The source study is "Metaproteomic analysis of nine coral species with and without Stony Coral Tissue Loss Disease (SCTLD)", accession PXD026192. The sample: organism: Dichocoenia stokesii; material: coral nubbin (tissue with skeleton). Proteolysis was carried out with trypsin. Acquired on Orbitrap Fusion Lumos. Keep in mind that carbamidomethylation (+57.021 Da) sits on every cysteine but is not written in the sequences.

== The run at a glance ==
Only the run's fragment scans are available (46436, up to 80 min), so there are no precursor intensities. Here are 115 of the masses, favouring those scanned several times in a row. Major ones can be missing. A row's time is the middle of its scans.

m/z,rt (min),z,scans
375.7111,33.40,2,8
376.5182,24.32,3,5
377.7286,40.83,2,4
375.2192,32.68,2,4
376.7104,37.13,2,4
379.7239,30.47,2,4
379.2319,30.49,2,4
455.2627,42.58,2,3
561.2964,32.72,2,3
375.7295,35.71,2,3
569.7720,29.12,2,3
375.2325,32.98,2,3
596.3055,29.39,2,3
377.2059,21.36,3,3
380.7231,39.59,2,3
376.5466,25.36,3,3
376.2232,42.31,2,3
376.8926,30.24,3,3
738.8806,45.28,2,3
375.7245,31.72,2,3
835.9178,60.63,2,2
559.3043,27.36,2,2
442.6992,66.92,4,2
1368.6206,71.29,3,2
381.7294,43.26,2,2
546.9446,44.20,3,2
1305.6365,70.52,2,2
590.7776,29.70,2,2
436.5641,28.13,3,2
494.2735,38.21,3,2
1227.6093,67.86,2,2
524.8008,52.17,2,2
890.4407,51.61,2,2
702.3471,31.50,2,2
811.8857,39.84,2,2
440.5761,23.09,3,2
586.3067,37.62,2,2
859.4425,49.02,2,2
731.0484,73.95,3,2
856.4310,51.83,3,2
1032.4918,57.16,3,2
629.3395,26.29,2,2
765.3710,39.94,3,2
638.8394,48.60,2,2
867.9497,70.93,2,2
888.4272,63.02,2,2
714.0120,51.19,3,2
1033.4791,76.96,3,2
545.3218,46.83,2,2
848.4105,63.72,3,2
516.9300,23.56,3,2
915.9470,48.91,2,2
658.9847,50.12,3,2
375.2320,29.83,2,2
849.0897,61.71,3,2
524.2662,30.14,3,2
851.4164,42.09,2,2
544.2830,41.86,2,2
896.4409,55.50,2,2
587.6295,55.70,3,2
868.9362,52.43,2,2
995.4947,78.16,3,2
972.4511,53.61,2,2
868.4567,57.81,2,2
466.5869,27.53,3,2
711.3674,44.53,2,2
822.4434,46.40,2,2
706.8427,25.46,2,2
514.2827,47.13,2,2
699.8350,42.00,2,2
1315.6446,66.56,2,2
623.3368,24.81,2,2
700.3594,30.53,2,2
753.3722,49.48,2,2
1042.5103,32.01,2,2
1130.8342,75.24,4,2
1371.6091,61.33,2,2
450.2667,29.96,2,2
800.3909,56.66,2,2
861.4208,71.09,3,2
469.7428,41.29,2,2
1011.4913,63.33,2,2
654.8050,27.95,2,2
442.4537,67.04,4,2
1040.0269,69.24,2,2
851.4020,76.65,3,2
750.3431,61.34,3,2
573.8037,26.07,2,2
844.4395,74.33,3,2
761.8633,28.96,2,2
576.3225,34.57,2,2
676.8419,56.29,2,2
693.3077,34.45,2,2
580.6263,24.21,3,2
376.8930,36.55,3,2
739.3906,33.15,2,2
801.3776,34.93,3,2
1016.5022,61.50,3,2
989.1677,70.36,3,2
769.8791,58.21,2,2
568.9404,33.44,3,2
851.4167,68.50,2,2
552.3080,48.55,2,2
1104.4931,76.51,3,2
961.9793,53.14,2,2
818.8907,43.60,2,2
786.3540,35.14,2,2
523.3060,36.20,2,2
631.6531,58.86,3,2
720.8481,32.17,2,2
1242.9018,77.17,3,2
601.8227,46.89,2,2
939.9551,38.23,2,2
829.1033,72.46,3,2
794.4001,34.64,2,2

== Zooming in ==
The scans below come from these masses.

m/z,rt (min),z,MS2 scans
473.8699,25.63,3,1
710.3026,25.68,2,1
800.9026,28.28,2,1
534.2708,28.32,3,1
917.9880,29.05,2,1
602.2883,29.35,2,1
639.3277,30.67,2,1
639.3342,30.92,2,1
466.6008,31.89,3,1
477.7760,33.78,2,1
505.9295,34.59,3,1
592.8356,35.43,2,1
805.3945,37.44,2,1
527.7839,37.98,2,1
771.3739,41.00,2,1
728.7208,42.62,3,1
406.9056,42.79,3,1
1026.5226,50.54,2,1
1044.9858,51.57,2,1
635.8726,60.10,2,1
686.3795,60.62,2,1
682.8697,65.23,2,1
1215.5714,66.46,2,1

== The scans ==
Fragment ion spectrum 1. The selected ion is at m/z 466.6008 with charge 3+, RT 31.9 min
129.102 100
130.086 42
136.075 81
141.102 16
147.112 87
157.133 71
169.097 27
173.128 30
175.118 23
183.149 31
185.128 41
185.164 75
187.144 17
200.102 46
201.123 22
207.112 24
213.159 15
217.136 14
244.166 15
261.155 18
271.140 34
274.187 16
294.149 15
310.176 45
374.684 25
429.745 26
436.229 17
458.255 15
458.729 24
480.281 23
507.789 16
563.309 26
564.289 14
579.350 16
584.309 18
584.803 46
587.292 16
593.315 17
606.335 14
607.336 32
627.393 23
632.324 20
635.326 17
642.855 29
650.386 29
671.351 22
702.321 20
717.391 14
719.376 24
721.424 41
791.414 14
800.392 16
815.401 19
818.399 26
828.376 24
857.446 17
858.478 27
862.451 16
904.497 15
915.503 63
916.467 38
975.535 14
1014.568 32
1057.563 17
Marked peaks: y1 +K 147.112, y2 +Y 310.176, y4 +GL 480.281, y5 +V 579.350, y6 +A 650.386, y7 +A 721.424, y8 +H 858.478, y8^2 429.745, y9 +G 915.503, y9^2 458.255, y10 +V 1014.568, y10^2 507.789, y12^2 +AQ 607.336, y13^2 +A 642.855, b2 +IA 185.128, b11 975.535, y1-H2O 129.102, y1-NH3 130.086, y11-NH3^2 563.309, a2 157.133, int AQ 200.102, int AAQ 271.140, imm Y 136.075
What it could be:
- IAAQVGHAAVGLYK | 99%

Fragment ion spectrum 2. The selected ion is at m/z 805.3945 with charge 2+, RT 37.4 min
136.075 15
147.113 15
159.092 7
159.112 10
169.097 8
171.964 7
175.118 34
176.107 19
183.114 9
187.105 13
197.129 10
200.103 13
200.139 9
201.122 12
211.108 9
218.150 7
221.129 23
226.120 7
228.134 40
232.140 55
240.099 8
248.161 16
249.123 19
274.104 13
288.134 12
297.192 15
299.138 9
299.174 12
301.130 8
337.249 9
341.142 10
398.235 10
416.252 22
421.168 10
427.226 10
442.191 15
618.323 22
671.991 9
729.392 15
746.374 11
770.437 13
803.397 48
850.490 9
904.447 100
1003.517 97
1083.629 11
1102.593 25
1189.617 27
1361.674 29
Marked peaks: y1 +R 175.118, y2 +G 232.140, y6 618.323, y7 +Q 746.374, y8 +G 803.397, y9 +T 904.447, y10 +V 1003.517, y11 +V 1102.593, y12 +S 1189.617, y14 +GD 1361.674, b2 +FT 249.123, b4 +GD 421.168, b3-H2O 288.134, a2 221.129, int VT-H2O 183.114, int VT 201.122, int TGD 274.104
What it could be:
- FTGDSVVTGQGTIN(+0.98)GR | 98%

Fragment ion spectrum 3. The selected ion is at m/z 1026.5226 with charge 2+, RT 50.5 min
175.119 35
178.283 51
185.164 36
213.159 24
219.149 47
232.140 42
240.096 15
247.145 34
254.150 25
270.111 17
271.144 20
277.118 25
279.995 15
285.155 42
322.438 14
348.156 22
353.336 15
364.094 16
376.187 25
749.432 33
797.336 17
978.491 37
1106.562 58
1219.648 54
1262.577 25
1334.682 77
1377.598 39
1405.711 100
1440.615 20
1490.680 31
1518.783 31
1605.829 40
Marked peaks: y6 749.432, y9 +QND 1106.562, y10 +L 1219.648, y11 +D 1334.682, y12 +A 1405.711, y13 +L 1518.783, y14 +S 1605.829, b2 +VF 247.145, b3 +E 376.187, a2 219.149, int FE 277.118, int FEA 348.156
What it could be:
- VFEASLADLQNDEVAFRK | 99%

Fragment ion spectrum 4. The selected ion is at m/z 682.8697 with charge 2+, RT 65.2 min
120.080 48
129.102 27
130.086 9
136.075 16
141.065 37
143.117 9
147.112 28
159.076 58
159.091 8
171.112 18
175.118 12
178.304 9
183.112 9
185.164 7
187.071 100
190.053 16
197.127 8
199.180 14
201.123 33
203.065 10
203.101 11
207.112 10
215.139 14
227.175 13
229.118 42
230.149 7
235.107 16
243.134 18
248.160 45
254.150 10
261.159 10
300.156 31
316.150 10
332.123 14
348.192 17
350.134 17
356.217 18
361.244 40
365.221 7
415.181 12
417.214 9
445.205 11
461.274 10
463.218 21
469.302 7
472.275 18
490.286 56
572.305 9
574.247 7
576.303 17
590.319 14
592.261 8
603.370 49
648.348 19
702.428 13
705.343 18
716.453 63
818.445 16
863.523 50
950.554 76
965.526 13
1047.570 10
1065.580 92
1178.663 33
Marked peaks: y1 +K 147.112, y2 +T 248.160, y3 +I 361.244, y4 +E 490.286, y5 +I 603.370, y6 +L 716.453, y7 +F 863.523, y8 +S 950.554, y9 +D 1065.580, y10 +L 1178.663, b2 +GE 187.071, b3 +L 300.156, b4 +D 415.181, y1-H2O 129.102, y1-NH3 130.086, y2-H2O 230.149, y4-H2O 472.275, y9-H2O 1047.570, a2 159.076, int IT-H2O 197.127, int LI-CO 199.180, int LD-CO 201.123, int DS 203.065, int SF-CO 207.112, int IT 215.139, int LI 227.175, int LD 229.118, int SF 235.107, int EL 243.134, int FL 261.159, int LDS 316.150, int DSF-H2O 332.123, int SFL 348.192, int DSF 350.134, int LIE 356.217, int SFLI 461.274, int LDSF 463.218, int LIEI 469.302, imm F 120.080
What it could be:
- GELDSFLIEITK | 99%

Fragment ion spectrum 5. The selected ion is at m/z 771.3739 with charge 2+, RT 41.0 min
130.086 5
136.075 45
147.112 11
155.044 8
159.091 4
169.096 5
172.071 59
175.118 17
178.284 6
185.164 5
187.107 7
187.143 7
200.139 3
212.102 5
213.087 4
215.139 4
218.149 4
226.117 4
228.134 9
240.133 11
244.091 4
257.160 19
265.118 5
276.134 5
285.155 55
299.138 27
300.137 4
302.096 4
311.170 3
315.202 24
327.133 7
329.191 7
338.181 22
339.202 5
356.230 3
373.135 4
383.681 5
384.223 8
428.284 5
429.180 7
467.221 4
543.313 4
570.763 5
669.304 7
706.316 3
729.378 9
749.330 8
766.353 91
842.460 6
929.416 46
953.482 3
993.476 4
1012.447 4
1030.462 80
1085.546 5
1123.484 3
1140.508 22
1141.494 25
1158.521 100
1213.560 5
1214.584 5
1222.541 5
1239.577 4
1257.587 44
Marked peaks: y1 +R 175.118, y2 +Y 338.181, y3 +E 467.221, y5 +AM 669.304, y6 +P 766.353, y6^2 383.681, y7 +Y 929.416, y8 +T 1030.462, y9 +Q 1158.521, y10 +V 1257.587, b2 +GN 172.071, b3 +I 285.155, b4 +V 384.223, y6-NH3 749.330, y8-H2O 1012.447, y9-H2O 1140.508, y9-NH3 1141.494, y9-H2O^2 570.763, y10-H2O 1239.577, b2-NH3 155.044, a3 257.160, a4 356.230, int PA 169.096, int NI-CO 200.139, int NI 228.134, int TY 265.118, int PAM 300.137, int PAME 429.180, imm Y 136.075
What it could be:
- GNIVQTYPAMEYR | 99%

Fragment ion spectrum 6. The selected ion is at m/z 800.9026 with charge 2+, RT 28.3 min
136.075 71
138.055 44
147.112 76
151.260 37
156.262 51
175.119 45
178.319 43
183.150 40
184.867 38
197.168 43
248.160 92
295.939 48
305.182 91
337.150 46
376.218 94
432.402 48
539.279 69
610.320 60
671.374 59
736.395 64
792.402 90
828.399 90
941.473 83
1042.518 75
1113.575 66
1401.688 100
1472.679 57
Marked peaks: y1 +K 147.112, y2 +T 248.160, y3 +G 305.182, y4 +A 376.218, y5 +Y 539.279, y6 +A 610.320, y8 +SM 828.399, y9 +L 941.473, y10 +T 1042.518, y11 +A 1113.575, y15 1401.688, y16 +A 1472.679, parent-NH3^2 792.402, imm Y 136.075
What it could be:
- KAGSGSATLSMAYAGTK | 99%

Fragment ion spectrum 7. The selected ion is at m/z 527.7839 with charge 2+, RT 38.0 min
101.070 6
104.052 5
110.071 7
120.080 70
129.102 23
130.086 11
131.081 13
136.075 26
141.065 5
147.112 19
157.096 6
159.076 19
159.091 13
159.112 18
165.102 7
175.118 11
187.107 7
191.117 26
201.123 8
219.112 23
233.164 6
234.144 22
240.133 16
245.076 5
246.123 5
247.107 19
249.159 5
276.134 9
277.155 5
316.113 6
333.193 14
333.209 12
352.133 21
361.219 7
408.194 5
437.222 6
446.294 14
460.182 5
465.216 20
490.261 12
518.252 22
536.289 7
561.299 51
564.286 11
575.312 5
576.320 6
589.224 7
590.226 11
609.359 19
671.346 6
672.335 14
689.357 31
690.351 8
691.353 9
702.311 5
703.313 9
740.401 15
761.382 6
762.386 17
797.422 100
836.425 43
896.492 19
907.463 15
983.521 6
Marked peaks: y1 +K 147.112, y2 +S 234.144, y3 +V 333.209, y4 +L 446.294, y5 +Y 609.359, y6 +M 740.401, y7 +G 797.422, y8 +V 896.492, y9 +S 983.521, b2 +AS 159.076, y1-H2O 129.102, y1-NH3 130.086, b2-H2O 141.065, b3-H2O 240.133, a2 131.081, int GMY 352.133, int MYL 408.194, int GMYL 465.216, imm M 104.052, imm Y 136.075
What it could be:
- ASVGMYLVSK | 99%
Probably mixed in: FAFQAEVSR [z=2] - y1 175.118, b2 219.112, y3 361.219, y4 490.261, y5 561.299, y6 689.357, y7 836.425, y8 907.463

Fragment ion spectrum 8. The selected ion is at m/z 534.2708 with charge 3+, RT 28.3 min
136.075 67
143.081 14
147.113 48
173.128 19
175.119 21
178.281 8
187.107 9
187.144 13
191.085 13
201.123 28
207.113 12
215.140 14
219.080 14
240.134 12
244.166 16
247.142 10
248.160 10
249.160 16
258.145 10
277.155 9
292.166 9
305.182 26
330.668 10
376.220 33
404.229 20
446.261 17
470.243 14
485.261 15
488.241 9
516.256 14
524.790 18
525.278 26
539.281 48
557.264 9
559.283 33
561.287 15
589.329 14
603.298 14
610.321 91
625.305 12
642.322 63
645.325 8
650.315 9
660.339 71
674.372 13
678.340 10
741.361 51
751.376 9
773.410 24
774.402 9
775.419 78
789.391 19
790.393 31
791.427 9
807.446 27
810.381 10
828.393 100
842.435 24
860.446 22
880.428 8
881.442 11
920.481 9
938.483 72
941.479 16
The same neutral mass as scan 6, at another charge and at about the same time. Shared peaks include that scan's y1, y2, y3, y4, y5, y6, y8 and y9.
Marked peaks: y1 +K 147.113, y2 +T 248.160, y3 +G 305.182, y4 +A 376.220, y5 +Y 539.281, y6 +A 610.321, y7 +M 741.361, y8 +S 828.393, y9 +L 941.479, b6 488.241, b7 +A 559.283, b8 +T 660.339, b8^2 330.668, b9 +L 773.410, b10 +S 860.446, y8-H2O 810.381, b3-NH3 240.134, b8-H2O 642.322, b10-H2O 842.435, int LS-CO 173.128, int TL-CO 187.144, int SM-CO 191.085, int LS 201.123, int TL 215.140, int SM 219.080, imm Y 136.075
What it could be:
- KAGSGSATLSMAYAGTK | 99%

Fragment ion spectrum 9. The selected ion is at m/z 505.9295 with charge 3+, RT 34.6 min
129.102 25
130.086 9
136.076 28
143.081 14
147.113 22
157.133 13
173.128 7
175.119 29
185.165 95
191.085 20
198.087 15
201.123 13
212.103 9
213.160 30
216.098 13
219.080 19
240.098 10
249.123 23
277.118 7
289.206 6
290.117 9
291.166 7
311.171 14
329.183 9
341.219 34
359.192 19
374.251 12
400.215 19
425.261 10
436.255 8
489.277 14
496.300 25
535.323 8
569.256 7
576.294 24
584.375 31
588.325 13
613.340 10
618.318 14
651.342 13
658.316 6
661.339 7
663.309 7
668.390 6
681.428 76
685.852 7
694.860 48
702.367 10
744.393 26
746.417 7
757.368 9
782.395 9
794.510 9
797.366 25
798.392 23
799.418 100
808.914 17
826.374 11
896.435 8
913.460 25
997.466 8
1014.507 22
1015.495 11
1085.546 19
Marked peaks: y1 +R 175.119, y3 +LH 425.261, y4 +Y 588.325, y5 +N 702.367, y6 +P 799.418, y6^2 400.215, y7 +N 913.460, y8 +T 1014.507, y9 +A 1085.546, b2 +VL 213.160, y6-NH3 782.395, y7-NH3 896.435, a2 185.165, int SMA 290.117, imm Y 136.076
What it could be:
- VLSMATNPNYLHR | 99%

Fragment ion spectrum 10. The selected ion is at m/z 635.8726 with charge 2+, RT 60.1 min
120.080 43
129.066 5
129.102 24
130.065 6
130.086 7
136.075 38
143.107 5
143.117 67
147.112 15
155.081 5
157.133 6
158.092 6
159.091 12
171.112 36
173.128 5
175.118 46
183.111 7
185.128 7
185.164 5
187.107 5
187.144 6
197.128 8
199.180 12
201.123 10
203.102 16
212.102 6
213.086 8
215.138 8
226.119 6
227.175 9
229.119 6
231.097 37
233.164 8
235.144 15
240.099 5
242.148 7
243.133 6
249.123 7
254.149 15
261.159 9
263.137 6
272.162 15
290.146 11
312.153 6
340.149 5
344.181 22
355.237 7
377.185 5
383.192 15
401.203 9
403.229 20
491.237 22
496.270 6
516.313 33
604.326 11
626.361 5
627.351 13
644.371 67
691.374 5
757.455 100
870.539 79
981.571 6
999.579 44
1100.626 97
Marked peaks: y1 +R 175.118, y2 +D 290.146, y3 +I 403.229, y4 +L 516.313, y5 +Q 644.371, y6 +L 757.455, y7 +L 870.539, y8 +E 999.579, y9 +T 1100.626, b2 +AV 171.112, b3 +T 272.162, b4 +E 401.203, y1-NH3 158.092, y5-H2O 626.361, y8-H2O 981.571, b3-H2O 254.149, b4-H2O 383.192, b5-H2O 496.270, a2 143.117, parent-NH3^2 627.351, int VT-CO 173.128, int VT-H2O 183.111, int LL-CO 199.180, int VT 201.123, int TE-CO 203.102, int TE-H2O 213.086, int EL-CO 215.138, int LL 227.175, int ID 229.119, int TE 231.097, int LQ 242.148, int EL 243.133, int TEL 344.181
What it could be:
- AVTELLQLIDR | 99%

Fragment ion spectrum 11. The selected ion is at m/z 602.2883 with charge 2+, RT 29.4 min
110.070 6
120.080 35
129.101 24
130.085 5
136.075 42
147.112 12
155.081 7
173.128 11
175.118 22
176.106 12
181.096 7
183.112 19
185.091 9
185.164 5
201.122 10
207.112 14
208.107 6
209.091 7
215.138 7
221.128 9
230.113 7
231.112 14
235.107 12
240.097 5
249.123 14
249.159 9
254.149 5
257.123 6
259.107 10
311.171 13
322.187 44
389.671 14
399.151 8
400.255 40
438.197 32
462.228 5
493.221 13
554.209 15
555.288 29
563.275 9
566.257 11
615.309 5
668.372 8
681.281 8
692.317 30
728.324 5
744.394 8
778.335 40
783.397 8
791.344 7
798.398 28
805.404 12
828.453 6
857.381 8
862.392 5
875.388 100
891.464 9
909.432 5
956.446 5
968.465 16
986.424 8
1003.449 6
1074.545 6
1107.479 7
Marked peaks: y1 +R 175.118, y2 +F 322.187, y4 +ED 566.257, y5 +D 681.281, y6 +P 778.335, y6^2 389.671, y7 +P 875.388, y7^2 438.197, y8 +Q 1003.449, b2 +VT 201.122, y7-H2O 857.381, y8-NH3 986.424, y8-H2O^2 493.221, b2-H2O 183.112, b3-H2O 311.171, a2 173.128, int TQ 230.113, int PPDED 554.209, imm F 120.080
What it could be:
- VTQPPDEDFR | 99%

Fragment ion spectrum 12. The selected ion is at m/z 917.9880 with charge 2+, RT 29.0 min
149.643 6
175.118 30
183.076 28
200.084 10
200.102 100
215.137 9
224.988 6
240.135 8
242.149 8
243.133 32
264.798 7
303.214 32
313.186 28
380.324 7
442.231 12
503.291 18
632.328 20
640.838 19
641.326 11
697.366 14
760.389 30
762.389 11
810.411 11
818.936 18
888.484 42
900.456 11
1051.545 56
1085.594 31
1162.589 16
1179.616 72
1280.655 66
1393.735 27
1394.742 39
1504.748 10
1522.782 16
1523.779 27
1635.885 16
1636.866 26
Marked peaks: none
What it could be: no peptide assigned

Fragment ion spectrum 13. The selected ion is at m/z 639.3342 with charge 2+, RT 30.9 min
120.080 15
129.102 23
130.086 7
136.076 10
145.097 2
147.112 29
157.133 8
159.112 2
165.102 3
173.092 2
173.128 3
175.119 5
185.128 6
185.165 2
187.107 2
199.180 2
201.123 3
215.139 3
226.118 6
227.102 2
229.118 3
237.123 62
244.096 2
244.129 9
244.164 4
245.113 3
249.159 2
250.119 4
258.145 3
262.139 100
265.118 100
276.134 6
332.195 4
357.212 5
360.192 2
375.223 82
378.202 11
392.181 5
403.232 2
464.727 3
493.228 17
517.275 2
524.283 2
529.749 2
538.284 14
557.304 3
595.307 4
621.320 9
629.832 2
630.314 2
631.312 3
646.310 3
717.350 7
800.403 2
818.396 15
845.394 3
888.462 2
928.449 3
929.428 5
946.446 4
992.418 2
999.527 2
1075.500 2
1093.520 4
Marked peaks: y1 +K 147.112, y4 +AGQ 403.232, y5 +N 517.275, y6 +E 646.310, y7 +A 717.350, y8 +T 818.396, y10 +FQ 1093.520, b2 +AL 185.128, b3 +F 332.195, b9 946.446, y1-H2O 129.102, y1-NH3 130.086, y2-NH3 258.145, y9-H2O^2 464.727, y10-H2O 1075.500, b9-H2O 928.449, b9-NH3 929.428, a2 157.133, parent-H2O^2 630.314, imm F 120.080
What it could be:
- ALFQTAENAGQK | 90%

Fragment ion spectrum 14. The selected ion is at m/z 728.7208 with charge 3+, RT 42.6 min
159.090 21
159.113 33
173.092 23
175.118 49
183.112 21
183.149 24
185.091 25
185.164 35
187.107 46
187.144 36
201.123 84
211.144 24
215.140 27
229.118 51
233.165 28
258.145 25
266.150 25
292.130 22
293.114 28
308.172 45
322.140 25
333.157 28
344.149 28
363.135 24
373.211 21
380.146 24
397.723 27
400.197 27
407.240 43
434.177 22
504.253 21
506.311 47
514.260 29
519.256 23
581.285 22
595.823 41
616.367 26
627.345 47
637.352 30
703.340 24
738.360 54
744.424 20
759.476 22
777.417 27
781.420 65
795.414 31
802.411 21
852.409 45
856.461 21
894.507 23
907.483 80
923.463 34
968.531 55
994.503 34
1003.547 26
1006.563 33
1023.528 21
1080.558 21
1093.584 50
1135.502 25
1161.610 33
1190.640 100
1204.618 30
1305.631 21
Marked peaks: y5 616.367, y6 +Q 744.424, y7 +Y 907.483, y8 +V 1006.563, y9 +S 1093.584, y10 +P 1190.640, y10^2 595.823, b3 +LGH 308.172, b4 +V 407.240, b5 +V 506.311, b6 +M 637.352, b8 +GT 795.414, b9 +Q 923.463, b10 +A 994.503, y2-H2O 258.145, b8-H2O 777.417, b12-NH3^2 581.285, int VYQQ 519.256, int PSVYQQ 703.340
What it could be:
- LGHVVMGTQAPSVYQQVIEK | 99%

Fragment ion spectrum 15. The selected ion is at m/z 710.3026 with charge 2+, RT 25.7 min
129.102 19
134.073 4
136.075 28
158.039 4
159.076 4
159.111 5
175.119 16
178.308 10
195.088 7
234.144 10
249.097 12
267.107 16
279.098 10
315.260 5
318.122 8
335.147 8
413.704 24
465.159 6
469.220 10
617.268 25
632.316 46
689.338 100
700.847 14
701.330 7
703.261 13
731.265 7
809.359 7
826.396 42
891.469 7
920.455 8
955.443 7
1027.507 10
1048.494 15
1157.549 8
Marked peaks: y1 +R 175.119, y2 +C 335.147, y5 +PSI 632.316, y6 +G 689.338, y7 +H 826.396, y7^2 413.704, y8 +E 955.443, y10^2 +YD 617.268, b4 465.159, b6 +EH 731.265, y2-NH3 318.122, y8-H2O^2 469.220, a2 159.076, int HG 195.088, int EH-H2O 249.097, int EH 267.107, int DY 279.098, imm Y 136.075
What it could be:
- ADYDEHGPSICR | 99%

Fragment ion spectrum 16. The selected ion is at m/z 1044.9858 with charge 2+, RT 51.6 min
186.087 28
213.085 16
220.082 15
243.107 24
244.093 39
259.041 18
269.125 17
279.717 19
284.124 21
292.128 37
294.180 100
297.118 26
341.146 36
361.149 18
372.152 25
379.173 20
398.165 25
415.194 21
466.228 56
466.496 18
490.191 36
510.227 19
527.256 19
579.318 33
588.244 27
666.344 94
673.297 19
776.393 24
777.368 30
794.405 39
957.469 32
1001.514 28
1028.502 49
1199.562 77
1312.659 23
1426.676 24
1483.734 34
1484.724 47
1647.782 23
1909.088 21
Marked peaks: y2 +FK 294.180, y4 +GD 466.228, y5 +L 579.318, y6 +S 666.344, y7 +Q 794.405, y8 +Y 957.469, y9 +A 1028.502, y11 +GN 1199.562, y12 +L 1312.659, y13 +N 1426.676, y14 +G 1483.734, b3 +GEG 244.093, b4 +Q 372.152, y7-H2O 776.393, y7-NH3 777.368, b6-H2O 588.244, int GQ 186.087, int GNA 243.107, int YQ 292.128, y14 isotope 1484.724
What it could be:
- GEGQAYGNLGNAYQSLGDFK | 99%

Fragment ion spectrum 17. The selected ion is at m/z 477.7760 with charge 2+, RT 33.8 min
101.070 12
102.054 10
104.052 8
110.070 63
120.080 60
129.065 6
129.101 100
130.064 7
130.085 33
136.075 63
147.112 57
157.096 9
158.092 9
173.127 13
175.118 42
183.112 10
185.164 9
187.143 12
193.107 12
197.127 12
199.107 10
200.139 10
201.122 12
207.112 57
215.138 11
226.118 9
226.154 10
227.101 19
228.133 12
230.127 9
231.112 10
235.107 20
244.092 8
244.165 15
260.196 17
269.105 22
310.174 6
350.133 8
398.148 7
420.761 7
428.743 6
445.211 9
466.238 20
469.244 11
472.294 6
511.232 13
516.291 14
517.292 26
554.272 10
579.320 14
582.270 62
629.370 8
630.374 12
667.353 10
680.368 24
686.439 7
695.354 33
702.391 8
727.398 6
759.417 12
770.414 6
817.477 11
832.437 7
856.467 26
Marked peaks: y1 +K 147.112, y2 +I 260.196, y6 686.439, y7 +M 817.477, b2 +HM 269.105, b3 +E 398.148, b4 +L 511.232, b5 +A 582.270, b6 +I 695.354, y1-H2O 129.101, y1-NH3 130.085, a5 554.272, a6 667.353, int MELA 445.211, imm E 102.054, imm M 104.052, imm H 110.070
What it could be:
- HMELAIIK | 98%

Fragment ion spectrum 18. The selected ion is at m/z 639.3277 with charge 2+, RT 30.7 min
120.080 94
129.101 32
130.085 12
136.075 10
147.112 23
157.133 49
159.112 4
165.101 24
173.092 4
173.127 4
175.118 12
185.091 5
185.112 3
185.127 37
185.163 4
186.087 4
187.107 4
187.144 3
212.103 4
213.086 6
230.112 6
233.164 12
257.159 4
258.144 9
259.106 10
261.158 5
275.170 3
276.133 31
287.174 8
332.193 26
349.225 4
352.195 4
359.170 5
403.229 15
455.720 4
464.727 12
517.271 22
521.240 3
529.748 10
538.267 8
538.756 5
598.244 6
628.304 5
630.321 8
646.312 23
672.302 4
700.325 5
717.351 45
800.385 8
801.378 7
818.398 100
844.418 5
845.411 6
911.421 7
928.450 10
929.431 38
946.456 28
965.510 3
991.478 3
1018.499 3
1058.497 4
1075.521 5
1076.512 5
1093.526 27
Same precursor as scan 13 and at about the same time. Recurring here: that scan's b9, y1, y4, y5, y6, y7, y8 and y10.
Marked peaks: y1 +K 147.112, y2 +Q 275.170, y4 +AG 403.229, y5 +N 517.271, y6 +E 646.312, y7 +A 717.351, y8 +T 818.398, y10 +FQ 1093.526, b2 +AL 185.127, b3 +F 332.193, b9 946.456, y1-H2O 129.101, y1-NH3 130.085, y2-H2O 257.159, y2-NH3 258.144, y6-H2O 628.304, y7-NH3 700.325, y8-H2O 800.385, y8-NH3 801.378, y9-H2O^2 464.727, y10-H2O 1075.521, y10-H2O^2 538.267, y10-NH3^2 538.756, b9-H2O 928.450, b9-NH3 929.431, a2 157.133, parent-H2O^2 630.321, int TA 173.092, int NA 186.087, int QT-H2O 212.103, int QT 230.112, int LF-CO 233.164, int LF 261.158, int FQ 276.133, imm F 120.080
What it could be:
- ALFQTAENAGQK | 99%

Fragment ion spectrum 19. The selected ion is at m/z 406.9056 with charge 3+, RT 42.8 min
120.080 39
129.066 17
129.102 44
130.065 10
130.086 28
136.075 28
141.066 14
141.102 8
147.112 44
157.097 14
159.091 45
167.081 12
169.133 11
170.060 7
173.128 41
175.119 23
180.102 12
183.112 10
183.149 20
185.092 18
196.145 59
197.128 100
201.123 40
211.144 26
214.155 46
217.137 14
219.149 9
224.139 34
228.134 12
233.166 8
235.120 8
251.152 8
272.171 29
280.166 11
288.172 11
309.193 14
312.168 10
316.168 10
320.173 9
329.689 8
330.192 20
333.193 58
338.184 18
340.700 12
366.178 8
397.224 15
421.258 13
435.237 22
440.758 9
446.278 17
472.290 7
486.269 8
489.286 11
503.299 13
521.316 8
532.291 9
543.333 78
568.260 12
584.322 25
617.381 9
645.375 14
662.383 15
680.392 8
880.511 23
Marked peaks: y1 +K 147.112, y2 +W 333.193, y3 +L 446.278, y4 +P 543.333, y4^2 272.171, y5 +H 680.392, y5^2 340.700, y7 +SI 880.511, y7^2 440.758, y8^2 +P 489.286, y1-H2O 129.102, y1-NH3 130.086, y2-NH3 316.168, b2-H2O 224.139, b5-H2O 521.316, b6-H2O^2 329.689, a2 214.155, int SIH-H2O 320.173, int SIH 338.184, int PLW 397.224, int PSIH 435.237, int PSIHP 532.291, int PSIHPL 645.375, imm W 159.091
What it could be:
- QLPSIHPLWK | 98%

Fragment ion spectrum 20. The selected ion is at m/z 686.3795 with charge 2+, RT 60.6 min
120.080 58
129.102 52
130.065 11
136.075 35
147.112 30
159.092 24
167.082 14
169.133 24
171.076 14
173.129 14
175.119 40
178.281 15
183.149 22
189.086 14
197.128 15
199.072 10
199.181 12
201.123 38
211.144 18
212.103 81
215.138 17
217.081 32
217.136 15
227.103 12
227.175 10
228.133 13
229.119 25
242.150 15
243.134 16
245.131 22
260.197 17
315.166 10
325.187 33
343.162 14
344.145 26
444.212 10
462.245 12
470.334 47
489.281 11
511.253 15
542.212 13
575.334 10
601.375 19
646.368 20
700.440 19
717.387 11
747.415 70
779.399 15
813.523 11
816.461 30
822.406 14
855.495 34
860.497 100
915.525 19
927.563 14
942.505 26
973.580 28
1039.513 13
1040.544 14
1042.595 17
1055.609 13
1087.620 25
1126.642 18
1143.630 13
Marked peaks: y1 +K 147.112, y2 +L 260.197, y4 +PI 470.334, y5 +M 601.375, y6 +V 700.440, y7 +L 813.523, y8 +N 927.563, y9 +D 1042.595, b2 +TD 217.081, y1-H2O 129.102, b2-H2O 199.072, b5-NH3 542.212, a2 189.086
What it could be:
- TDIDNLVMPILK | 99%

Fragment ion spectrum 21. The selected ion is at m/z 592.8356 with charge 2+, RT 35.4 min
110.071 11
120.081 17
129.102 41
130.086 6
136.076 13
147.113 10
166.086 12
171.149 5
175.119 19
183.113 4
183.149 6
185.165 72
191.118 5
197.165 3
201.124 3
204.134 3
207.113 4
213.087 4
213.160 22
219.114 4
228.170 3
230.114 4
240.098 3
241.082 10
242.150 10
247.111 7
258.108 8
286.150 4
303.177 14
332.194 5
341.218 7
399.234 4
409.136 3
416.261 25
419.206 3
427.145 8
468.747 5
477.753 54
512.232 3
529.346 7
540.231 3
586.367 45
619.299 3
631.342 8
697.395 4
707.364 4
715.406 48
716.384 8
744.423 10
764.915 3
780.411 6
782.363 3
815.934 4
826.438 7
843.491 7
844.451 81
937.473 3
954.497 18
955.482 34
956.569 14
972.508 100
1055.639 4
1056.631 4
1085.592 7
Marked peaks: y1 +R 175.119, y2 +Q 303.177, y3 +L 416.261, y4 +L 529.346, y5 +G 586.367, y6 +E 715.406, y7 +E 844.451, y8 +Q 972.508, y9 +I 1085.592, b2 +VI 213.160, b3 +Q 341.218, y2-NH3 286.150, y3-NH3 399.234, y6-H2O 697.395, y7-H2O 826.438, y8-H2O 954.497, y8-NH3 955.482, y8-H2O^2 477.753, a2 185.165, int QE-CO 230.114, int QE-H2O 240.098, int IQ 242.150, int QE 258.108
What it could be:
- VIQEEGLLQR | 99%

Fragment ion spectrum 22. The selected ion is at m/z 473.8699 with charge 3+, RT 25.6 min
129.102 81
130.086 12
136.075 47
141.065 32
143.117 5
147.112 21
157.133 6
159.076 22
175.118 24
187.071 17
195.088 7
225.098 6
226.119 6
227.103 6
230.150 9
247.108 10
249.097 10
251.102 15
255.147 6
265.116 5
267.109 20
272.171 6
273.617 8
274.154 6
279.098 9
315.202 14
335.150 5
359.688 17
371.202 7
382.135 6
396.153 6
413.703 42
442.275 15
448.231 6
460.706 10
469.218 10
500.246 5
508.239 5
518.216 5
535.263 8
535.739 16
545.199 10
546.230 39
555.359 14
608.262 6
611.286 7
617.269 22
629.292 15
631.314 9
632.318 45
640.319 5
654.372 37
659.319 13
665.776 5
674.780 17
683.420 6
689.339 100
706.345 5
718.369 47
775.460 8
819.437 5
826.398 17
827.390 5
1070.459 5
Same neutral mass as scan 15, at another charge and at about the same time. The peaks in common include that scan's y1, y2, y5, y6, y7, y7^2 and y10^2.
Marked peaks: y1 +R 175.118, y2 +C 335.150, y3 +I 448.231, y4 +S 535.263, y5 +P 632.318, y6 +G 689.339, y7 +H 826.398, y7^2 413.703, y9 +DE 1070.459, y9^2 535.739, y10^2 +Y 617.269, y11^2 +D 674.780, b2 +AD 187.071, y8-H2O^2 469.218, y10-H2O^2 608.262, y11-H2O^2 665.776, a2 159.076, int HG 195.088, int EH-H2O 249.097, int DY-CO 251.102, int EH 267.109, int DY 279.098, int DEH 382.135, int YDEH 545.199, imm Y 136.075
What it could be:
- ADYDEHGPSICR | 99%

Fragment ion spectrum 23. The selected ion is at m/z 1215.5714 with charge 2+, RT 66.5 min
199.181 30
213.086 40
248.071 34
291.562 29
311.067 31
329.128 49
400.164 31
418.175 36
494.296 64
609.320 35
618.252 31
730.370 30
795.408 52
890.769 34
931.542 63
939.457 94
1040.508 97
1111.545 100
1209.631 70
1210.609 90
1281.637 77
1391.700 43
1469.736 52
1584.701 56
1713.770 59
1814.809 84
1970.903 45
Marked peaks: y4 494.296, y5 +D 609.320, y6 +W 795.408, y8 +GS 939.457, y9 +T 1040.508, y10 +A 1111.545, y11 +V 1210.609, y12 +A 1281.637, y14 +GM 1469.736, y16 +ED 1713.770, y17 +T 1814.809, y19 +GV 1970.903, b3-H2O 329.128, int SC 248.071, int SCLG 418.175
What it could be:
- VSCLGVTEDGMAVATGSWDSFLK | 99%

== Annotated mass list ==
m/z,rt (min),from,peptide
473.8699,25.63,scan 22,ADYDEHGPSICR
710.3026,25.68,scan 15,ADYDEHGPSICR
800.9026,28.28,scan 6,KAGSGSATLSMAYAGTK
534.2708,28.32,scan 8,KAGSGSATLSMAYAGTK
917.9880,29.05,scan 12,unassigned
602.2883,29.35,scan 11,VTQPPDEDFR
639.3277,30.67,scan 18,ALFQTAENAGQK
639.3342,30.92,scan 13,ALFQTAENAGQK
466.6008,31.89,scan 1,IAAQVGHAAVGLYK
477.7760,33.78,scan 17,HMELAIIK
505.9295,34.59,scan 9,VLSMATNPNYLHR
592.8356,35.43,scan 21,VIQEEGLLQR
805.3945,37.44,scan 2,FTGDSVVTGQGTIN(+0.98)GR
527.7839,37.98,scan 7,ASVGMYLVSK
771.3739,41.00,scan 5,GNIVQTYPAMEYR
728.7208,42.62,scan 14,LGHVVMGTQAPSVYQQVIEK
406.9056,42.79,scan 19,QLPSIHPLWK
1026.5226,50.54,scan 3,VFEASLADLQNDEVAFRK
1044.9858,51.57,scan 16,GEGQAYGNLGNAYQSLGDFK
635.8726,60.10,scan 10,AVTELLQLIDR
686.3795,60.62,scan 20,TDIDNLVMPILK
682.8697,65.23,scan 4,GELDSFLIEITK
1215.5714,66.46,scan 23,VSCLGVTEDGMAVATGSWDSFLK